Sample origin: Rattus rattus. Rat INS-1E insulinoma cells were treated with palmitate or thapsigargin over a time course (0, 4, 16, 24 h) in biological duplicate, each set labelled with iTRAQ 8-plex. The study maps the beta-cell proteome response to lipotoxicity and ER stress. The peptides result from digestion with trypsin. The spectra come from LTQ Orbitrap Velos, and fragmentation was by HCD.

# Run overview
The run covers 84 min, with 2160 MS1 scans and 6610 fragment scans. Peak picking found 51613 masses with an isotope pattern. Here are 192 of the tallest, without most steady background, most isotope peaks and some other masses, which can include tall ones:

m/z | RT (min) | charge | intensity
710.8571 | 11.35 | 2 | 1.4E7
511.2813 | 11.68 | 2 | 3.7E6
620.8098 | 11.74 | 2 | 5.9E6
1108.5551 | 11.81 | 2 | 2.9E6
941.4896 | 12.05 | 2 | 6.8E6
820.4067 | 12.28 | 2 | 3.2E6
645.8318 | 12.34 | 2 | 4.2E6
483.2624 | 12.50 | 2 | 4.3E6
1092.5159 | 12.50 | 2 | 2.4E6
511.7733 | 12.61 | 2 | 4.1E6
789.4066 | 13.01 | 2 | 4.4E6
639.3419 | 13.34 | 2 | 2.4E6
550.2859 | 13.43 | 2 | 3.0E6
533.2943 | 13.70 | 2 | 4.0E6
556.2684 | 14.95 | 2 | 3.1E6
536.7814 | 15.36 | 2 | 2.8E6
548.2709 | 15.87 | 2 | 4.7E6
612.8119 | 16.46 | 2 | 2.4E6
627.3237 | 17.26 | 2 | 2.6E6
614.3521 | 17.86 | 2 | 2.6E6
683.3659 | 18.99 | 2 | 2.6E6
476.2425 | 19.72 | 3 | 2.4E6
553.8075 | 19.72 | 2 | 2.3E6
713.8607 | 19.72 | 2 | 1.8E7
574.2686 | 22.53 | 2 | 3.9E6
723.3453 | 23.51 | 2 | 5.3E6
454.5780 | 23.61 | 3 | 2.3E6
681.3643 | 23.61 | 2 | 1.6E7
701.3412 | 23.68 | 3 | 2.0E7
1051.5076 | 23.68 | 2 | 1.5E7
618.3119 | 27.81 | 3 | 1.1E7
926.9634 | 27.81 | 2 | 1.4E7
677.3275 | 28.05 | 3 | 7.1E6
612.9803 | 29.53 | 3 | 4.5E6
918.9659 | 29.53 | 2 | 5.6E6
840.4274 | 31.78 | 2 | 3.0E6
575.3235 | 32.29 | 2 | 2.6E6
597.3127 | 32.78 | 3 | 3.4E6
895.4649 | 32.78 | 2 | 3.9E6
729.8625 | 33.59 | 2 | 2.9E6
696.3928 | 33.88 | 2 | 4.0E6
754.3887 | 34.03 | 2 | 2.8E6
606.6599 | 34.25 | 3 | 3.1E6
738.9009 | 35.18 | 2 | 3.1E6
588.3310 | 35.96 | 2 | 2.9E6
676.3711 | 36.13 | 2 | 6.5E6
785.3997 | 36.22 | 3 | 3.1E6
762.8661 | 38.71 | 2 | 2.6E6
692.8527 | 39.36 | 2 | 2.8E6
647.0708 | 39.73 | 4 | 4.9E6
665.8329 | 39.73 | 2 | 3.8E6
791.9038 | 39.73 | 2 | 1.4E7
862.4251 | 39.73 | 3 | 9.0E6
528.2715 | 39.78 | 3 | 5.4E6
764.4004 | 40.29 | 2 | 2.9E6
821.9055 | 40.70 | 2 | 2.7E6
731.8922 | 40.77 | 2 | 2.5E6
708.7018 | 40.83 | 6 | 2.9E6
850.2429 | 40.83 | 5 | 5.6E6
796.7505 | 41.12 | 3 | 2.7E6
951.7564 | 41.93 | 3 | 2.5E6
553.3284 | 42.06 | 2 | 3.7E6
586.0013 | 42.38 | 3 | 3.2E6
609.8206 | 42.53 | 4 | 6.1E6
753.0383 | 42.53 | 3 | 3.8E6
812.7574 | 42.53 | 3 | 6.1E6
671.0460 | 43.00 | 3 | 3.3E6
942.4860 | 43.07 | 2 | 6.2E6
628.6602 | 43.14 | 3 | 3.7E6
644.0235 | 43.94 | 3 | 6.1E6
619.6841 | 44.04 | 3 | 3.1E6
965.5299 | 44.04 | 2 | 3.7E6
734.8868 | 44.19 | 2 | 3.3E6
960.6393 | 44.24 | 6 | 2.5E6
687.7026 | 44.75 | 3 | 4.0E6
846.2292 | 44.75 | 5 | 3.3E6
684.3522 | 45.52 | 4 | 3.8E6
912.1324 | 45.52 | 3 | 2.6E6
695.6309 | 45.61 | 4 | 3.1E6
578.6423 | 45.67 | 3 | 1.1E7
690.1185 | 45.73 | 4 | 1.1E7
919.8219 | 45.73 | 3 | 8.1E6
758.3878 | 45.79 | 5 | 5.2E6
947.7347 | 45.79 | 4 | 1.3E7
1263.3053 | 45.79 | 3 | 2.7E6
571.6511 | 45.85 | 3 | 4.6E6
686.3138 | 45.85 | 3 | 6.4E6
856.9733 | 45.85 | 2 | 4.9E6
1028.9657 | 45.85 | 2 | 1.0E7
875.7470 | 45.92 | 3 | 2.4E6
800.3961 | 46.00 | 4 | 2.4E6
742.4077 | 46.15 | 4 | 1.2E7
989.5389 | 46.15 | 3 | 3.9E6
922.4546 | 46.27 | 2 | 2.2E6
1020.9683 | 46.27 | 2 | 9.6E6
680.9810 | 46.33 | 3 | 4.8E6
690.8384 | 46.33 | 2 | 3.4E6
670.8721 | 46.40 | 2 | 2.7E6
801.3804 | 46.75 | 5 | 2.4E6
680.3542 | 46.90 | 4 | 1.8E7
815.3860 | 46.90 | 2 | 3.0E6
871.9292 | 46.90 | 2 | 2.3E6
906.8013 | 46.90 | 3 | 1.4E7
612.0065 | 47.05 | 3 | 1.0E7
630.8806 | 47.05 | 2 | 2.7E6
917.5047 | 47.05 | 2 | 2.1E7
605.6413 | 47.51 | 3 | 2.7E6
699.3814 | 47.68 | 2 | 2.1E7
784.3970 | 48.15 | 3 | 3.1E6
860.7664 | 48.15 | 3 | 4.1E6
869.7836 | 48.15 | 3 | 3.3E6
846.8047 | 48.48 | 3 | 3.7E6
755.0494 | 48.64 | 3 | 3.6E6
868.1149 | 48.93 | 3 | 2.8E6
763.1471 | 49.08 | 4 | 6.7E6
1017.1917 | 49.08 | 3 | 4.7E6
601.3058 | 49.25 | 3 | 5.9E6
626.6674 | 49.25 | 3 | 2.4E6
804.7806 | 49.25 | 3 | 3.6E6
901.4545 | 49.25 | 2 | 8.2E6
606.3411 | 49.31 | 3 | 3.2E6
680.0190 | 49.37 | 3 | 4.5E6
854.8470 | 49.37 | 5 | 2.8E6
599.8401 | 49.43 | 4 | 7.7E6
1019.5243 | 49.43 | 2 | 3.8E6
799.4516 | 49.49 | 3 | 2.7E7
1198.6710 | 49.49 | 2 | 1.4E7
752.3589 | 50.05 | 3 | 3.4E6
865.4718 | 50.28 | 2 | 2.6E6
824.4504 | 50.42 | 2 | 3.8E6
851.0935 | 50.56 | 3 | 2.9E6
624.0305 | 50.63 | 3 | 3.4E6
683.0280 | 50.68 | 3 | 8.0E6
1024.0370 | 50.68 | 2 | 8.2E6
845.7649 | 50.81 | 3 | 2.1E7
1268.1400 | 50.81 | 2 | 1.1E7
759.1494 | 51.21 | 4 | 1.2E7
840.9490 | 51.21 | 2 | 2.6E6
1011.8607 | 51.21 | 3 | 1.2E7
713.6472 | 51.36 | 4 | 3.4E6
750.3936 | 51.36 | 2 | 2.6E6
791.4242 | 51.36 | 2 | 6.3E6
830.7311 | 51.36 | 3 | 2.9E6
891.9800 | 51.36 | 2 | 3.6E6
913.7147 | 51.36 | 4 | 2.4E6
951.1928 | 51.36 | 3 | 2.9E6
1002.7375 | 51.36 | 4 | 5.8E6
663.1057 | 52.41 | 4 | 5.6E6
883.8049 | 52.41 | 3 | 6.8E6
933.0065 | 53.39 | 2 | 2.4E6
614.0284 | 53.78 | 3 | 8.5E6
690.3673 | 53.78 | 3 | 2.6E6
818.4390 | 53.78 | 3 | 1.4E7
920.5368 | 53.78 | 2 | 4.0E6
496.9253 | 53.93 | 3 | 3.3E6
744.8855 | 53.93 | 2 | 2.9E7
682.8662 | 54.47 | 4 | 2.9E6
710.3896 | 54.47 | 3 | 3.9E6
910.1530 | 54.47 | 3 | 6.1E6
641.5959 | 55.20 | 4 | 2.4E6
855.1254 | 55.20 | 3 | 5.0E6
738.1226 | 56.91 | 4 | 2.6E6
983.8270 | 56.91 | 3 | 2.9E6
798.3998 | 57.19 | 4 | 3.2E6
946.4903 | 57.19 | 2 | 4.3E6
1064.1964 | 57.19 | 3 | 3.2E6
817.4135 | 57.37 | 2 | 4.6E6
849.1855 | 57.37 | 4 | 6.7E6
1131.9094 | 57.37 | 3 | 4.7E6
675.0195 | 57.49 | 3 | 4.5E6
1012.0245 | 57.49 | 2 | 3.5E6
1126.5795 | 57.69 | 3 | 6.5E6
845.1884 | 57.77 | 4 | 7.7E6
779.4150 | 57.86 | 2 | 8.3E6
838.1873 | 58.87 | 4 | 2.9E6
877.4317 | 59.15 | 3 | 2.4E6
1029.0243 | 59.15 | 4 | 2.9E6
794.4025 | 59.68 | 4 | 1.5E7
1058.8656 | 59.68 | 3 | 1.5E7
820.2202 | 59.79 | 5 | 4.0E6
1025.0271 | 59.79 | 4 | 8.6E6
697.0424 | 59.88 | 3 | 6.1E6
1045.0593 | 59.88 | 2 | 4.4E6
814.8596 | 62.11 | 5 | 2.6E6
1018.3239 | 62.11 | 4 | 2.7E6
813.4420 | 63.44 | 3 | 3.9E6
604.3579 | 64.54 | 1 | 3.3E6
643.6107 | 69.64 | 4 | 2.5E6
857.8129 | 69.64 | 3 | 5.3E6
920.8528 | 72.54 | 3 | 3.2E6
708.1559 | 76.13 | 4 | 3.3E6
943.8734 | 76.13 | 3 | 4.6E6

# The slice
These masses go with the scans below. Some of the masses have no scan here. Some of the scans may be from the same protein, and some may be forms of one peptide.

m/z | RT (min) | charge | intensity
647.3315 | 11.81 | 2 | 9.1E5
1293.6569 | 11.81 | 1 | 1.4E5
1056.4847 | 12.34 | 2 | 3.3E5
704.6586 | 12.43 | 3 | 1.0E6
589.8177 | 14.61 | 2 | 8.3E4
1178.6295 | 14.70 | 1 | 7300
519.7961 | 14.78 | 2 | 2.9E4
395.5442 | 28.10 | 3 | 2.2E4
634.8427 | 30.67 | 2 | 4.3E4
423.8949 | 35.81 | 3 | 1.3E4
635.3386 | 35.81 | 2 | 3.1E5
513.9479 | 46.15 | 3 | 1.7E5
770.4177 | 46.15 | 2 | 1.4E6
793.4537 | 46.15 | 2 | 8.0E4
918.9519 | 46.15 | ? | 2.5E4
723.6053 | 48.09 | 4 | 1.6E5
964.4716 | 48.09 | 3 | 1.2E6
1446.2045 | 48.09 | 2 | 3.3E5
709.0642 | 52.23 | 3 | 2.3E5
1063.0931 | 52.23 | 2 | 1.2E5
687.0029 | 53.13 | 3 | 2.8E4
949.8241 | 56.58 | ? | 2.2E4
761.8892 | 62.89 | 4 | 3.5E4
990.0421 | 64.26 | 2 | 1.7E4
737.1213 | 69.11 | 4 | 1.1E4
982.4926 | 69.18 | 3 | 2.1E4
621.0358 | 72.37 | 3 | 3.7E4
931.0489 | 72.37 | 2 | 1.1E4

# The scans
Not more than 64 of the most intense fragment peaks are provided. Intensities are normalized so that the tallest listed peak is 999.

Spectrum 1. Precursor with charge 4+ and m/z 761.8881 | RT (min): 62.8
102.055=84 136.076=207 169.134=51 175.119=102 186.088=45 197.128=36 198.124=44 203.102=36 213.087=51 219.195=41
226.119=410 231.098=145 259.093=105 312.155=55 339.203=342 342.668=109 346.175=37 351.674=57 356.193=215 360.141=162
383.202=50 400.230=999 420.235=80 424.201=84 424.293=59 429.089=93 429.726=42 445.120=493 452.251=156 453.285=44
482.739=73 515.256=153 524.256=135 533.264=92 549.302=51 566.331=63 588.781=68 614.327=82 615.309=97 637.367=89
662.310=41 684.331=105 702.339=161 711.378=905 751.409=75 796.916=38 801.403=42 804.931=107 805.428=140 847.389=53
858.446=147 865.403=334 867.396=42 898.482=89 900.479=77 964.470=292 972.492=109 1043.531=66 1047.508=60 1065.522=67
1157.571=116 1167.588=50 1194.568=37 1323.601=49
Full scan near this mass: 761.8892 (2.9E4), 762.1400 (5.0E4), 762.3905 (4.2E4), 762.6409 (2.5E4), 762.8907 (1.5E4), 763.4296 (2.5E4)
Explained peaks: 400.230 -> y3, 711.378 -> y6, 226.119 -> internal-PQ, 339.203 -> internal-LPQ, 865.403 -> b4, 964.470 -> b5, 356.193 -> y6++, 136.076 -> Y immonium, 360.141 -> internal-TEE, 702.339 -> b3, 452.251 -> b1, 515.256 -> y4, 858.446 -> y7, 231.098 -> internal-TE, 805.428 -> y14++ isotope, 1157.571 -> y10, 972.492 -> y8, 804.931 -> y14++, 259.093 -> internal-EE, 684.331 -> b3-H2O, 175.119 -> y1, 615.309 -> b2, 637.367 -> internal-PQLINA, 102.055 -> E immonium, 614.327 -> y5, 900.479 -> b5-CH4SO, 1065.522 -> b6, 1043.531 -> y9, 566.331 -> internal-PQLIN, 1047.508 -> b6-H2O, 312.155 -> internal-PVD, 847.389 -> b4-H2O, 213.087 -> internal-DP, 169.134 -> internal-PV-CO, 383.202 -> y3-NH3, 1323.601 -> b8, 186.088 -> internal-NA, 198.124 -> internal-PQ-CO, 429.726 -> y7++, 801.403 -> b4-CH4SO, 1194.568 -> b7, 197.128 -> internal-PV, 203.102 -> internal-TE-CO
Sequence: (+304.21)-M(+15.99)YSYVTEELPQLINANFPVDPQR (firm, 99%)
From: S-formylglutathione hydrolase (Esd, B0BNE5, Rattus norvegicus)

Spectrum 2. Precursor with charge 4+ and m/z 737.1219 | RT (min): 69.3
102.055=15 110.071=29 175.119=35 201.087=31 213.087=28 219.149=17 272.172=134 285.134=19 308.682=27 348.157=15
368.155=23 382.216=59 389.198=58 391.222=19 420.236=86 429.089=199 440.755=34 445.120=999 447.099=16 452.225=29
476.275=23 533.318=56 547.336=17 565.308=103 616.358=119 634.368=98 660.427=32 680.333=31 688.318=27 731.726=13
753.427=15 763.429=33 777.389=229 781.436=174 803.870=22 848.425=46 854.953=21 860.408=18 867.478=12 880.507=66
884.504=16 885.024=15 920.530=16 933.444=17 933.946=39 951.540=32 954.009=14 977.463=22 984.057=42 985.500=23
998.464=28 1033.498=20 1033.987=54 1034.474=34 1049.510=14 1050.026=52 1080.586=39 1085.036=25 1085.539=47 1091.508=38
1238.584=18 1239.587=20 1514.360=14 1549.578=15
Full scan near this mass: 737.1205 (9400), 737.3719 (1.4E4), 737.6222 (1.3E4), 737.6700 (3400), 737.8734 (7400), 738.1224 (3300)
Explained peaks: 777.389 -> y6, 781.436 -> b4, 616.358 -> b3-H2O, 565.308 -> y4, 634.368 -> b3, 420.236 -> b1, 880.507 -> b5, 389.198 -> y6++, 533.318 -> b2, 1085.539 -> b16++ isotope, 848.425 -> y7, 1080.586 -> b7, 1091.508 -> y9, 175.119 -> y1, 763.429 -> b4-H2O, 951.540 -> b6, 680.333 -> y5, 110.071 -> H immonium, 452.225 -> y3, 688.318 -> y11++, 1085.036 -> b16++, 368.155 -> internal-TEH, 977.463 -> y8, 1239.587 -> y10 isotope, 1033.498 -> y17++, 1238.584 -> y10, 933.444 -> y15++, 102.055 -> E immonium, 348.157 -> internal-AEF, 1049.510 -> b15++
Sequence: (+304.21)-DITFVAEFLTEHFNEAPDLYNR (firm, 99%)
From: Anaphase-promoting complex subunit 4 (Anapc4, A0ABK0LM14, Rattus norvegicus)

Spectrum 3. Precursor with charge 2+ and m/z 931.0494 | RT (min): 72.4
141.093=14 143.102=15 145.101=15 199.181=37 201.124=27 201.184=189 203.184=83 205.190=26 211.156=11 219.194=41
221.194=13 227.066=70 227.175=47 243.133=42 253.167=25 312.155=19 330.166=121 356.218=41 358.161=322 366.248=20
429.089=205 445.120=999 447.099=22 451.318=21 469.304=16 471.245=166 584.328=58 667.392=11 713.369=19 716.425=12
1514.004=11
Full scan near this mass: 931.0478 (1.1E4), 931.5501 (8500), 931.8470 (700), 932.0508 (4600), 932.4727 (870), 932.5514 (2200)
Explained peaks: 358.161 -> b3, 471.245 -> b4, 330.166 -> a3, 227.066 -> b2-H2O, 584.328 -> b5, 356.218 -> internal-LLE, 451.318 -> y1, 713.369 -> b6, 469.304 -> internal-ILLE, 667.392 -> y3
Sequence: (+42.01)-SDILLELLRVSEK(+304.21) (firm, 99%)
From: inositol-1,4-bisphosphate 1-phosphatase (Inpp1, A0ABK0LV86, Rattus norvegicus)

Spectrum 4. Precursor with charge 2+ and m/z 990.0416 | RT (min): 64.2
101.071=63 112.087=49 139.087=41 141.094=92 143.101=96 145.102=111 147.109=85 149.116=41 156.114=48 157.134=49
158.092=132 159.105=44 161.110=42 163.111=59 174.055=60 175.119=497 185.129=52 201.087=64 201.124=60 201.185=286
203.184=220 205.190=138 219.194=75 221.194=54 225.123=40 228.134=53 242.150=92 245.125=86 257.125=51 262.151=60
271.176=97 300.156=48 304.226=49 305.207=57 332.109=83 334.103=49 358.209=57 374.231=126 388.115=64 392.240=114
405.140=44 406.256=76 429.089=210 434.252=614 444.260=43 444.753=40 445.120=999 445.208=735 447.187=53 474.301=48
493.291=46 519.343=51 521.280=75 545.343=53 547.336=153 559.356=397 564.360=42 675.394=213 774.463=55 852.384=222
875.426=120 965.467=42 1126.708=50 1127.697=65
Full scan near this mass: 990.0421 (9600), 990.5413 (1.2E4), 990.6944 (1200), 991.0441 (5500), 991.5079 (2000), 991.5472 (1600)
Explained peaks: 175.119 -> y1, 852.384 -> b5, 158.092 -> y1-NH3, 392.240 -> b1, 271.176 -> y2-NH3, 521.280 -> b2, 1127.697 -> y10 isotope, 101.071 -> Q immonium, 305.207 -> tag ion, 545.343 -> y5, 1126.708 -> y10, 112.087 -> R-NH3 immonium, 474.301 -> y4, 493.291 -> a2, 965.467 -> b6
Sequence: (+304.21)-SESEDLQQVIASVLR selected as M+1 (firm, 99%)
From: Adenomatous polyposis coli protein (Apc, P70478, Rattus norvegicus)

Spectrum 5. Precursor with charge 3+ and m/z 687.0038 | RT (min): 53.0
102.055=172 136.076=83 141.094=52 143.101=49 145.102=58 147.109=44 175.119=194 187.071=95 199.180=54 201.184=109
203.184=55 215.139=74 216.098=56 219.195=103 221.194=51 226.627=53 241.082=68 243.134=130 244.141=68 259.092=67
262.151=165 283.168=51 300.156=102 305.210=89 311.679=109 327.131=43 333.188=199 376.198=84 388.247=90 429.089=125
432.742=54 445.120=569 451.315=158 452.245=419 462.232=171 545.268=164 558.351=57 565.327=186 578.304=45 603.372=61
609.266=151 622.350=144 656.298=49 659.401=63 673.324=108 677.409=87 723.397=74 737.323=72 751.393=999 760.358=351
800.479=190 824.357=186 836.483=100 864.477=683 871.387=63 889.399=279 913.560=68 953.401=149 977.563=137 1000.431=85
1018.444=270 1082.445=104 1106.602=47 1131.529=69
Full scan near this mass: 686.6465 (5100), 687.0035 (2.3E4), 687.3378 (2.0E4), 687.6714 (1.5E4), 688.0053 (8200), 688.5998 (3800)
Explained peaks: 751.393 -> b4, 864.477 -> b5, 452.245 -> b1, 760.358 -> y7-CH4SO, 889.399 -> y8-CH4SO, 1018.444 -> y9-CH4SO, 333.188 -> y3, 175.119 -> y1, 800.479 -> b5-CH4SO, 824.357 -> y7, 565.327 -> b2, 102.055 -> E immonium, 462.232 -> y4, 262.151 -> y2, 545.268 -> y5-CH4SO, 609.266 -> y5, 953.401 -> y8, 622.350 -> b3, 977.563 -> b6, 243.134 -> internal-EL, 673.324 -> y6-CH4SO, 1082.445 -> y9, 300.156 -> internal-LGE, 836.483 -> a5, 187.071 -> internal-GE, 305.210 -> tag ion, 723.397 -> a4, 215.139 -> internal-EL-CO, 737.323 -> y6, 1131.529 -> y10-CH4SO, 913.560 -> b6-CH4SO, 241.082 -> internal-EE-H2O, 244.141 -> y2-H2O, 259.092 -> internal-EE, 558.351 -> b3-CH4SO, 216.098 -> internal-SQ, 1106.602 -> b7
Sequence: (+304.21)-M(+15.99)LGELLEESQM(+15.99)EASR (firm, 99%)
From: TNFAIP3-interacting protein 1 (Tnip1, A6HEJ9, Rattus norvegicus)

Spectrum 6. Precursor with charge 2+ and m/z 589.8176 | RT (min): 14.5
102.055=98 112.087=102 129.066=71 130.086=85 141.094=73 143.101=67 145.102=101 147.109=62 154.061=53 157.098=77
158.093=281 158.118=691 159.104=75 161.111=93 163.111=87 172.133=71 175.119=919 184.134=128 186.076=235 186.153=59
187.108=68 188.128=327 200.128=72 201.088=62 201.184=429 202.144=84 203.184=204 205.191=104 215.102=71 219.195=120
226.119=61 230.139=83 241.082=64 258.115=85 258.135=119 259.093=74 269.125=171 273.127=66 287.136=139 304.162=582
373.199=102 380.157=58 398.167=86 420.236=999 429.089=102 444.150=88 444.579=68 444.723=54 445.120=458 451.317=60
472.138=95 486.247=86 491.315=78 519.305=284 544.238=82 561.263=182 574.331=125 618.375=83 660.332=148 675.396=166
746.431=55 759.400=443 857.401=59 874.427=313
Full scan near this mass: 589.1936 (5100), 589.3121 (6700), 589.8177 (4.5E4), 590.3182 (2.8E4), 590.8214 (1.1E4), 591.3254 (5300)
Explained peaks: 420.236 -> b1, 175.119 -> y1, 304.162 -> y2, 759.400 -> y7, 519.305 -> b2, 158.093 -> y1-NH3, 561.263 -> y5, 675.396 -> b4, 660.332 -> y6, 287.136 -> y2-NH3, 112.087 -> R-NH3 immonium, 102.055 -> E immonium, 618.375 -> b3, 544.238 -> y5-NH3, 491.315 -> a2, 157.098 -> internal-VG, 259.093 -> internal-EE, 129.066 -> internal-GA, 241.082 -> internal-EE-H2O, 201.088 -> internal-AE, 746.431 -> b5
Sequence: (+304.21)-DVVGAEER (firm, 99%)
From: NADH:ubiquinone oxidoreductase subunit V3 (Ndufv3, G3V644, Rattus norvegicus)

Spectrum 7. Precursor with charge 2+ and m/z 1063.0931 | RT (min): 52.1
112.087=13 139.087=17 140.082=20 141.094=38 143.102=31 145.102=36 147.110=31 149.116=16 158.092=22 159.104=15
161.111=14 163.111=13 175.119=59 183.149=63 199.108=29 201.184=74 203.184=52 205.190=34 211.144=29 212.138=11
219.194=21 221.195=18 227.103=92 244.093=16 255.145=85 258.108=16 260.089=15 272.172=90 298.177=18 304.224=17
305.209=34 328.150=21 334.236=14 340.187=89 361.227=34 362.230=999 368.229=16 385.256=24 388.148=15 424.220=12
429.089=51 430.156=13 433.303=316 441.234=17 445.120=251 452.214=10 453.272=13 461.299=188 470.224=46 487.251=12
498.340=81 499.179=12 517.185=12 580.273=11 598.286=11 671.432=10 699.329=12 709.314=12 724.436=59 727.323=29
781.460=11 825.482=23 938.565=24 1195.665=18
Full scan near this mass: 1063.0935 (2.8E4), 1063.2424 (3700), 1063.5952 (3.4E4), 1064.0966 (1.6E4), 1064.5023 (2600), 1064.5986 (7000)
Explained peaks: 362.230 -> b1, 433.303 -> a2, 461.299 -> b2, 227.103 -> internal-PE, 272.172 -> y2, 340.187 -> internal-PEL, 255.145 -> y2-NH3, 498.340 -> y4, 183.149 -> internal-PL-CO, 175.119 -> y1, 724.436 -> y6, 470.224 -> internal-PLSGD, 305.209 -> tag ion, 211.144 -> internal-PL, 199.108 -> internal-TP, 938.565 -> y8, 385.256 -> y3, 825.482 -> y7, 158.092 -> y1-NH3, 328.150 -> internal-TPE, 1195.665 -> y10, 298.177 -> internal-PLS, 441.234 -> internal-EITP, 258.108 -> internal-QE, 368.229 -> y3-NH3, 244.093 -> internal-DQ, 260.089 -> internal-SGD, 388.148 -> internal-SGDQ, 334.236 -> a1, 453.272 -> internal-PELL, 112.087 -> R-NH3 immonium, 430.156 -> internal-GDQE, 598.286 -> internal-PLSGDQ, 671.432 -> b4
Sequence: (+304.21)-GVPLSGDQEITPELLPR (firm, 99%)
From: sphingosine kinase (Sphk2, A6JB73, Rattus norvegicus)

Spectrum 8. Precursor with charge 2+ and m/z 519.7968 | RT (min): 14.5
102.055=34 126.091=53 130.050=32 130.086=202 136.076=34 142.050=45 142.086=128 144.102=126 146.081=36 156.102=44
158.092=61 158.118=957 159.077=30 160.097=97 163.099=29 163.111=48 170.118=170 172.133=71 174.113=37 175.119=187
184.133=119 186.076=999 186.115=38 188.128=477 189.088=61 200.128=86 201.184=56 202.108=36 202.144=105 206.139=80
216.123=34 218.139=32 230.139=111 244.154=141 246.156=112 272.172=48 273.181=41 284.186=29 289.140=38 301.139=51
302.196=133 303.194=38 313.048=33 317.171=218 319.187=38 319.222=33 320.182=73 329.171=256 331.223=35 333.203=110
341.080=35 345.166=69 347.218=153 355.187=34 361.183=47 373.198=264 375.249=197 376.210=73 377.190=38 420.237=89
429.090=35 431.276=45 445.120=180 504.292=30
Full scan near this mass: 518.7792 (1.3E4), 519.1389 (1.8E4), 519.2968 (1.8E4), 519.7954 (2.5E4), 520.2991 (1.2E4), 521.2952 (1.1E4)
Explained peaks: nothing assigned
Sequence: no confident match

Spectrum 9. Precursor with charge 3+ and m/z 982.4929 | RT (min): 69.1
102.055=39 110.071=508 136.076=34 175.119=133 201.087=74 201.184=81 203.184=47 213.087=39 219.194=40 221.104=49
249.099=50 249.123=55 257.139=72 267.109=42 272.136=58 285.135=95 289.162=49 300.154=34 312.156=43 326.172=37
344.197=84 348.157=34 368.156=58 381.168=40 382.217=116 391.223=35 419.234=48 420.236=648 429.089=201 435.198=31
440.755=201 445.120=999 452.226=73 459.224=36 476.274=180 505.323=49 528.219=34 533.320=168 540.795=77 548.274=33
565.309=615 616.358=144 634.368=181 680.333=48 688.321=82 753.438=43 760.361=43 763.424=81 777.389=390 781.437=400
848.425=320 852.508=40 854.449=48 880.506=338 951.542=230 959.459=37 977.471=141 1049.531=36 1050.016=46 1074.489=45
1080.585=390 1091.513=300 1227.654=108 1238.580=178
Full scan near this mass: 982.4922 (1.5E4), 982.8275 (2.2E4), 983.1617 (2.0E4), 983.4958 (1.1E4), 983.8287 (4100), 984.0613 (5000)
The same neutral mass as scan 2, in a different charge state and at about the same time. The peaks in common include scan 2's y4, y5, y6, y7, y8, y9, y10 and y11++.
Explained peaks: 420.236 -> b1, 565.309 -> y4, 110.071 -> H immonium, 781.437 -> b4, 777.389 -> y6, 1080.585 -> b7, 880.506 -> b5, 848.425 -> y7, 1091.513 -> y9, 951.542 -> b6, 634.368 -> b3, 1238.580 -> y10, 533.320 -> b2, 616.358 -> b3-H2O, 977.471 -> y8, 175.119 -> y1, 1227.654 -> b8, 285.135 -> internal-HF, 688.321 -> y11++, 763.424 -> b4-H2O, 201.087 -> internal-AE, 452.226 -> y3, 257.139 -> internal-HF-CO, 272.136 -> y2-NH3, 368.156 -> internal-TEH, 249.123 -> internal-TF, 249.099 -> internal-EH-H2O, 505.323 -> a2, 289.162 -> y2, 419.234 -> internal-TFVA, 680.333 -> y5, 854.449 -> b12++, 1050.016 -> b15++ isotope, 1074.489 -> y9-NH3, 760.361 -> y6-NH3, 753.438 -> a4, 267.109 -> internal-EH, 852.508 -> a5, 213.087 -> internal-PD, 102.055 -> E immonium, 326.172 -> internal-PDL, 959.459 -> y8-H2O, 1049.531 -> b15++, 348.157 -> internal-AEF, 528.219 -> internal-EHFN, 136.076 -> Y immonium, 300.154 -> internal-VAE, 548.274 -> y4-NH3, 435.198 -> y3-NH3
Sequence: (+304.21)-DITFVAEFLTEHFNEAPDLYNR (firm, 99%)
From: Anaphase-promoting complex subunit 4 (Anapc4, A0ABK0LM14, Rattus norvegicus)

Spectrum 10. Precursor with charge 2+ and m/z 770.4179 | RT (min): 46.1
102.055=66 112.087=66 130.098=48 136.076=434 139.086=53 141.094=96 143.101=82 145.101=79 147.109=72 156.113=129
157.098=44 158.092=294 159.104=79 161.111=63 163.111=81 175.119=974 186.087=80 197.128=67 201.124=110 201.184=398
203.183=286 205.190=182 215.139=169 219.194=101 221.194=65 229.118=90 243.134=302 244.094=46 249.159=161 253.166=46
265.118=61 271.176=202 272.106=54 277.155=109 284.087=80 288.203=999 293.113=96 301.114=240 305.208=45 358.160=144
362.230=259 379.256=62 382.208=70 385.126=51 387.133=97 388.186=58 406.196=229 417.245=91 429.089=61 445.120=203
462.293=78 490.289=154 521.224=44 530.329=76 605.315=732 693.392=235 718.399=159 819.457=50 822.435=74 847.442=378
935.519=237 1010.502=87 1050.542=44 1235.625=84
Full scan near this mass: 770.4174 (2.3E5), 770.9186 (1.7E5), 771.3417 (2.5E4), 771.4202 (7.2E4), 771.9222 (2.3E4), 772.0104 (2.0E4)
Explained peaks: 288.203 -> y2, 175.119 -> y1, 605.315 -> b3, 136.076 -> Y immonium, 847.442 -> b5, 243.134 -> internal-IE, 158.092 -> y1-NH3, 362.230 -> b1, 935.519 -> y7, 693.392 -> y5, 406.196 -> internal-IEY, 271.176 -> y2-NH3, 215.139 -> internal-IE-CO, 249.159 -> internal-YI-CO, 718.399 -> b4, 490.289 -> b2, 358.160 -> internal-DIE, 201.124 -> internal-DI-CO, 277.155 -> internal-YI, 293.113 -> internal-EY, 417.245 -> y3, 229.118 -> internal-DI, 1010.502 -> b6, 462.293 -> a2, 530.329 -> y4, 822.435 -> y6, 102.055 -> E immonium, 112.087 -> R-NH3 immonium, 265.118 -> internal-EY-CO, 388.186 -> internal-IEY-H2O, 819.457 -> a5, 244.094 -> internal-QD, 305.208 -> tag ion, 1050.542 -> y8, 521.224 -> internal-DIEY
Sequence: (+304.21)-GQDIEYIEIR (firm, 99%)
From: DNA repair protein RAD50 (Rad50, Q9JIL8, Rattus norvegicus)

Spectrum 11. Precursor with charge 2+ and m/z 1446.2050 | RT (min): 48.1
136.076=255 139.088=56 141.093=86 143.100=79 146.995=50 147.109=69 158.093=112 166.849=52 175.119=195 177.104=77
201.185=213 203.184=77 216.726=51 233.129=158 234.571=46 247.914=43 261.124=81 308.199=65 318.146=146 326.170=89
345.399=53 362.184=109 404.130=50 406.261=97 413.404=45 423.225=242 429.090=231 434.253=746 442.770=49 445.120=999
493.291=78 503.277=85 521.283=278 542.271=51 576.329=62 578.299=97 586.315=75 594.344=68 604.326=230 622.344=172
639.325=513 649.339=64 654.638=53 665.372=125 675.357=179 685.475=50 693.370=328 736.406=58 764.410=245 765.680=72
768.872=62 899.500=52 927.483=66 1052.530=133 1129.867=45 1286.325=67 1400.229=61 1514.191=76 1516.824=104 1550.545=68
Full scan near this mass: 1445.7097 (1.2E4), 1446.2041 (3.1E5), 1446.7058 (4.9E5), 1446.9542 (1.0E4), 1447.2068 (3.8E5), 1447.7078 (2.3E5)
Explained peaks: 434.253 -> b1, 639.325 -> y5, 693.370 -> b4, 521.283 -> b2, 136.076 -> Y immonium, 764.410 -> b5, 423.225 -> internal-PPID, 604.326 -> b3-H2O, 175.119 -> y1, 675.357 -> b4-H2O, 622.344 -> b3, 233.129 -> internal-PY-CO, 318.146 -> internal-PYG, 1052.530 -> y10, 665.372 -> a4, 158.093 -> y1-NH3, 362.184 -> y3-NH3, 406.261 -> a1, 326.170 -> internal-PID, 503.277 -> b2-H2O, 261.124 -> internal-PY, 493.291 -> a2, 594.344 -> a3, 927.483 -> b6, 308.199 -> internal-PPI, 736.406 -> a5, 542.271 -> y4
Sequence: (+304.21)-ESTAAYQTSSSPPIDAAAAEPYGFR (good, 90%)
From: Microtubule-associated protein 1B (Map1b, P15205, Rattus norvegicus)

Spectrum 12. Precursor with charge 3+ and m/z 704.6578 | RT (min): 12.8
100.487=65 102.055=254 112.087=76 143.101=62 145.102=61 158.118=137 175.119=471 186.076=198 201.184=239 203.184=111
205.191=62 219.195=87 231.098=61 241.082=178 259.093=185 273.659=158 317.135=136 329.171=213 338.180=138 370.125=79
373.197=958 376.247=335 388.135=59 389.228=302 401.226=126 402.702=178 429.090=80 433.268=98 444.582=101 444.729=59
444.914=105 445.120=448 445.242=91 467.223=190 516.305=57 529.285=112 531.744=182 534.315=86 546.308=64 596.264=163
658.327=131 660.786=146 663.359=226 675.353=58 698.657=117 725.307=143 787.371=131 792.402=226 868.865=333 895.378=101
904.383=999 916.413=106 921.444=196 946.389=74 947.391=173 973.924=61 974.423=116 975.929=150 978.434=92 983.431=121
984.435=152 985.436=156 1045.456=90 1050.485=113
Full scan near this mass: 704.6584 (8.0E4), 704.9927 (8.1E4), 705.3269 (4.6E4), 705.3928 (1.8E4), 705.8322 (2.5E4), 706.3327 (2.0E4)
Explained peaks: 175.119 -> y1, 376.247 -> b1, 868.865 -> y14++, 102.055 -> E immonium, 663.359 -> b4, 792.402 -> b5, 329.171 -> y5-H2O++, 921.444 -> b6, 467.223 -> y7++, 259.093 -> internal-EE, 531.744 -> y8++, 241.082 -> internal-EE-H2O, 402.702 -> y6++, 596.264 -> y9++, 273.659 -> y4++, 660.786 -> y10++, 725.307 -> y11++, 338.180 -> y5++, 658.327 -> y5-NH3, 787.371 -> y6-NH3, 401.226 -> y3-NH3, 698.657 -> precursor-H2O+++, 1050.485 -> b7, 529.285 -> y4-NH3, 916.413 -> y7-NH3, 433.268 -> b2, 1045.456 -> y8-NH3, 534.315 -> b3, 370.125 -> internal-EEE-H2O, 112.087 -> R-NH3 immonium, 546.308 -> y4, 231.098 -> internal-TE, 388.135 -> internal-EEE, 675.353 -> y5, 516.305 -> b3-H2O
Sequence: (+304.21)-AGTEEEEEEEEQSRR (firm, 99%)
From: Proteasome assembly chaperone 1 (Psmg1, A6KPT1, Rattus norvegicus)

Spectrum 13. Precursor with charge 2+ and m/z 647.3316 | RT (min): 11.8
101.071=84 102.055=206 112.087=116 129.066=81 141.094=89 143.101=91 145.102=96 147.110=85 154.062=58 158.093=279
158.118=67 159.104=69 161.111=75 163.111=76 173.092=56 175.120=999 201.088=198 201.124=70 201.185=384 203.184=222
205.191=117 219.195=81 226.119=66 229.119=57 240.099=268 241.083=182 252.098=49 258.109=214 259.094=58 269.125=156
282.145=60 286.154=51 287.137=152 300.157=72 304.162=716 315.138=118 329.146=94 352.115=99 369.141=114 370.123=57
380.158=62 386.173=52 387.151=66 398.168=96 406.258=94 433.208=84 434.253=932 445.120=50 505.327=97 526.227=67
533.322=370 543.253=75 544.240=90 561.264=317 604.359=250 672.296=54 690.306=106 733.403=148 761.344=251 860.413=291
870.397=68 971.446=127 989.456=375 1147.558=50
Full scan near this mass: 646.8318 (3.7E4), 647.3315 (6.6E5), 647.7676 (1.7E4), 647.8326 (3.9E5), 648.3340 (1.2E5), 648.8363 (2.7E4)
Explained peaks: 175.120 -> y1, 434.253 -> b1, 304.162 -> y2, 533.322 -> b2, 561.264 -> y4, 860.413 -> y7, 158.093 -> y1-NH3, 240.099 -> internal-EQ-H2O, 761.344 -> y6, 604.359 -> b3, 258.109 -> internal-EQ, 102.055 -> E immonium, 201.088 -> internal-AE, 241.083 -> internal-EE-H2O, 287.137 -> y2-NH3, 733.403 -> b4, 112.087 -> R-NH3 immonium, 369.141 -> internal-EQE-H2O, 690.306 -> y5, 505.327 -> a2, 406.258 -> a1, 329.146 -> internal-AEQ, 544.240 -> y4-NH3, 433.208 -> y3, 101.071 -> Q immonium, 543.253 -> y4-H2O, 300.157 -> internal-VAE, 387.151 -> internal-EQE, 282.145 -> internal-VAE-H2O, 259.094 -> internal-EE, 173.092 -> internal-AE-CO, 672.296 -> y5-H2O, 286.154 -> y2-H2O
Sequence: (+304.21)-EVAEQEER (firm, 99%)
From: Epsin-2 (Epn2, Q9Z1Z3, Rattus norvegicus)

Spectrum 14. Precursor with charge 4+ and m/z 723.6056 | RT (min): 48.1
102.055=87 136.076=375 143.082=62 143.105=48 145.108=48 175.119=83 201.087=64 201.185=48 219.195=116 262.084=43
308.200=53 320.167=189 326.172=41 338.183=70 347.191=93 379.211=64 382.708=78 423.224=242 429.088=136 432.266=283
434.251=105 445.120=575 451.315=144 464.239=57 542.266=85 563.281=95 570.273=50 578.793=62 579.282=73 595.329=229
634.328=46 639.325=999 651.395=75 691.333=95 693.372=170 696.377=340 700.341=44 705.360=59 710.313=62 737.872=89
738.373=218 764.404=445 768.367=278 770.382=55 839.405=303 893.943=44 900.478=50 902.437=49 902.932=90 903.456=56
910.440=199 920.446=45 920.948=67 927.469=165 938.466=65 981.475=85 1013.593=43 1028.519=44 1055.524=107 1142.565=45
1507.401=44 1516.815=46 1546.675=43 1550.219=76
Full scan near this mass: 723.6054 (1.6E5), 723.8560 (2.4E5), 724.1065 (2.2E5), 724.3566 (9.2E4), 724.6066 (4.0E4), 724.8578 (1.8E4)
Same neutral mass as scan 11, in a different charge state and at about the same time. Recurring here: scan 11's b1, b4, b5, b6, y1, y4 and y5.
Explained peaks: 639.325 -> y5, 764.404 -> b5, 136.076 -> Y immonium, 839.405 -> y7, 768.367 -> y6, 423.224 -> internal-PPID, 910.440 -> y8, 320.167 -> y5++, 693.372 -> b4, 927.469 -> b6, 1055.524 -> b7, 434.251 -> b1, 737.872 -> y14++, 102.055 -> E immonium, 542.266 -> y4, 981.475 -> y9, 175.119 -> y1, 379.211 -> y3, 201.087 -> internal-AE, 143.082 -> internal-AA, 308.200 -> internal-PPI, 326.172 -> internal-PID
Sequence: (+304.21)-ESTAAYQTSSSPPIDAAAAEPYGFR (firm, 99%)
From: Microtubule-associated protein 1B (Map1b, P15205, Rattus norvegicus)

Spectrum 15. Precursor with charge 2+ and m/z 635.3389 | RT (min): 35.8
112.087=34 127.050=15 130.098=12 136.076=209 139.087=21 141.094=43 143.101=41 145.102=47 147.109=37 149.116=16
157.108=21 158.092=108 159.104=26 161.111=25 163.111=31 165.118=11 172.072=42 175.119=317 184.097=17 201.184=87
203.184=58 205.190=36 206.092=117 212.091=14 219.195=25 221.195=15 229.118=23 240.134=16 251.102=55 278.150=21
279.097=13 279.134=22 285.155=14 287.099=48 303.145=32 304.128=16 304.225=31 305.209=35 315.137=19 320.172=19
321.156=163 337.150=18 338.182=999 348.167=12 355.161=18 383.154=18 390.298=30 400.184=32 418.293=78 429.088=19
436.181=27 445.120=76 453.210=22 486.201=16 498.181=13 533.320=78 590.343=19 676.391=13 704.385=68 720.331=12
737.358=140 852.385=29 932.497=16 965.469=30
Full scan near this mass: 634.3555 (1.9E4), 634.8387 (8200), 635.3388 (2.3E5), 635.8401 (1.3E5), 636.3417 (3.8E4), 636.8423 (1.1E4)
Explained peaks: 338.182 -> y2, 175.119 -> y1, 136.076 -> Y immonium, 321.156 -> y2-NH3, 737.358 -> y6, 158.092 -> y1-NH3, 533.320 -> b2, 418.293 -> b1, 704.385 -> b4, 251.102 -> internal-DY-CO, 287.099 -> internal-DGN, 172.072 -> internal-GN, 305.209 -> tag ion, 112.087 -> R-NH3 immonium, 400.184 -> internal-DGNL, 390.298 -> a1, 852.385 -> y7, 436.181 -> y3-NH3, 229.118 -> internal-LD, 453.210 -> y3, 157.108 -> y1-H2O, 320.172 -> y2-H2O, 590.343 -> b3, 932.497 -> b6, 285.155 -> internal-GNL, 279.097 -> internal-DY, 676.391 -> a4, 720.331 -> y6-NH3
Sequence: (+304.21)-IDGNLDYR (firm, 99%)
From: RNA polymerase-associated protein CTR9 homolog (Ctr9, G3V897, Rattus norvegicus)

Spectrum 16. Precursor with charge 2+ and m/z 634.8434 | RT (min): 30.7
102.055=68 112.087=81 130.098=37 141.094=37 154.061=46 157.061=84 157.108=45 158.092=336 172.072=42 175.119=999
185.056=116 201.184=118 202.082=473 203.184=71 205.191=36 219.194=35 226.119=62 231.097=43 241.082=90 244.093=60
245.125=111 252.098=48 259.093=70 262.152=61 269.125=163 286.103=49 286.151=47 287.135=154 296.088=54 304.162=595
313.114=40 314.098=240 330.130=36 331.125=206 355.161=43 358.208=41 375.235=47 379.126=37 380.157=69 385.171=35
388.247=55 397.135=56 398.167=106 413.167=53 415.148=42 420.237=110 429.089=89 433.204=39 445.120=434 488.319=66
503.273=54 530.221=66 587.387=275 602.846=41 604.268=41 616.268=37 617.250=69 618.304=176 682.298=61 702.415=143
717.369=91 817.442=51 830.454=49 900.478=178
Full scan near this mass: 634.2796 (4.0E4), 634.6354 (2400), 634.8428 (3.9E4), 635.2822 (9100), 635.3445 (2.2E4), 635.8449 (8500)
Explained peaks: 175.119 -> y1, 158.092 -> y1-NH3, 587.387 -> y5, 618.304 -> b3-CH4SO, 702.415 -> y6, 245.125 -> y2-NH3, 717.369 -> b4-CH4SO, 112.087 -> R-NH3 immonium, 488.319 -> y4, 262.152 -> y2, 682.298 -> b3, 503.273 -> b2-CH4SO, 817.442 -> y7, 830.454 -> b5-CH4SO, 375.235 -> y3, 157.108 -> y1-H2O, 358.208 -> y3-NH3, 602.846 -> precursor-CH4SO++, 330.130 -> internal-DDV
Sequence: (+304.21)-M(+15.99)DDVLISR (firm, 99%)
From: Poly [ADP-ribose] polymerase (Parp4, A0A096MK99, Rattus norvegicus)

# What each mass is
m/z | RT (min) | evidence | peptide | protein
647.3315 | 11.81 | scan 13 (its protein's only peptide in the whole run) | (+304.21)-EVAEQEER | Epn2 (rests on one peptide)
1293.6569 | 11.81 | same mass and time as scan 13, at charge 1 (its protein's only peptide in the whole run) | (+304.21)-EVAEQEER | Epn2 (rests on one peptide)
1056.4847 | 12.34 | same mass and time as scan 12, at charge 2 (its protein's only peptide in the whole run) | (+304.21)-AGTEEEEEEEEQSRR | Psmg1 (rests on one peptide)
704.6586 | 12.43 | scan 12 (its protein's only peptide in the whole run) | (+304.21)-AGTEEEEEEEEQSRR | Psmg1 (rests on one peptide)
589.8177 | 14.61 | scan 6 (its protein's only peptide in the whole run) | (+304.21)-DVVGAEER | Ndufv3 (rests on one peptide)
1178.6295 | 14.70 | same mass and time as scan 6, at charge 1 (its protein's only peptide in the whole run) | (+304.21)-DVVGAEER | Ndufv3 (rests on one peptide)
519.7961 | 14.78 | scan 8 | unassigned | -
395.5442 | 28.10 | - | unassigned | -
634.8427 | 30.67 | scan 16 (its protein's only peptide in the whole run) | (+304.21)-M(+15.99)DDVLISR | Parp4 (rests on one peptide)
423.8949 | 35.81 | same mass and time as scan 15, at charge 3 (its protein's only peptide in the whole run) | (+304.21)-IDGNLDYR | Ctr9 (rests on one peptide)
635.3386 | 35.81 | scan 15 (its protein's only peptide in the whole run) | (+304.21)-IDGNLDYR | Ctr9 (rests on one peptide)
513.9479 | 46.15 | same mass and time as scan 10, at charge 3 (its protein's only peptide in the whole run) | (+304.21)-GQDIEYIEIR | Rad50 (rests on one peptide)
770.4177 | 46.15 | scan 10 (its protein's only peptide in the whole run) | (+304.21)-GQDIEYIEIR | Rad50 (rests on one peptide)
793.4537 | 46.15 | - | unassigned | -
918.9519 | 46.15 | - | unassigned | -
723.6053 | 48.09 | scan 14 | (+304.21)-ESTAAYQTSSSPPIDAAAAEPYGFR | Map1b
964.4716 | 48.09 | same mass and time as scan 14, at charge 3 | (+304.21)-ESTAAYQTSSSPPIDAAAAEPYGFR | Map1b
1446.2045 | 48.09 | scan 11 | (+304.21)-ESTAAYQTSSSPPIDAAAAEPYGFR | Map1b
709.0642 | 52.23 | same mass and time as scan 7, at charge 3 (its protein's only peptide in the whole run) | (+304.21)-GVPLSGDQEITPELLPR | Sphk2 (rests on one peptide)
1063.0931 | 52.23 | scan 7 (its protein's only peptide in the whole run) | (+304.21)-GVPLSGDQEITPELLPR | Sphk2 (rests on one peptide)
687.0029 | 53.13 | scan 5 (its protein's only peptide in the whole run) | (+304.21)-M(+15.99)LGELLEESQM(+15.99)EASR | Tnip1 (rests on one peptide)
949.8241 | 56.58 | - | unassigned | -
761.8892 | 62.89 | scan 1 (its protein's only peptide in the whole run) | (+304.21)-M(+15.99)YSYVTEELPQLINANFPVDPQR | Esd (rests on one peptide)
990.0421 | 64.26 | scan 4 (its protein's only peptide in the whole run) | (+304.21)-SESEDLQQVIASVLR selected as M+1 | Apc (rests on one peptide)
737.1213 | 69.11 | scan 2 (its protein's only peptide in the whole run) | (+304.21)-DITFVAEFLTEHFNEAPDLYNR | Anapc4 (rests on one peptide)
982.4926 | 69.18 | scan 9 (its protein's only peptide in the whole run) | (+304.21)-DITFVAEFLTEHFNEAPDLYNR | Anapc4 (rests on one peptide)
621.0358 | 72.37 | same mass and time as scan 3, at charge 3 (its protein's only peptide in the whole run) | (+42.01)-SDILLELLRVSEK(+304.21) | Inpp1 (rests on one peptide)
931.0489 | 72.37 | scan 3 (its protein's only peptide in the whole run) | (+42.01)-SDILLELLRVSEK(+304.21) | Inpp1 (rests on one peptide)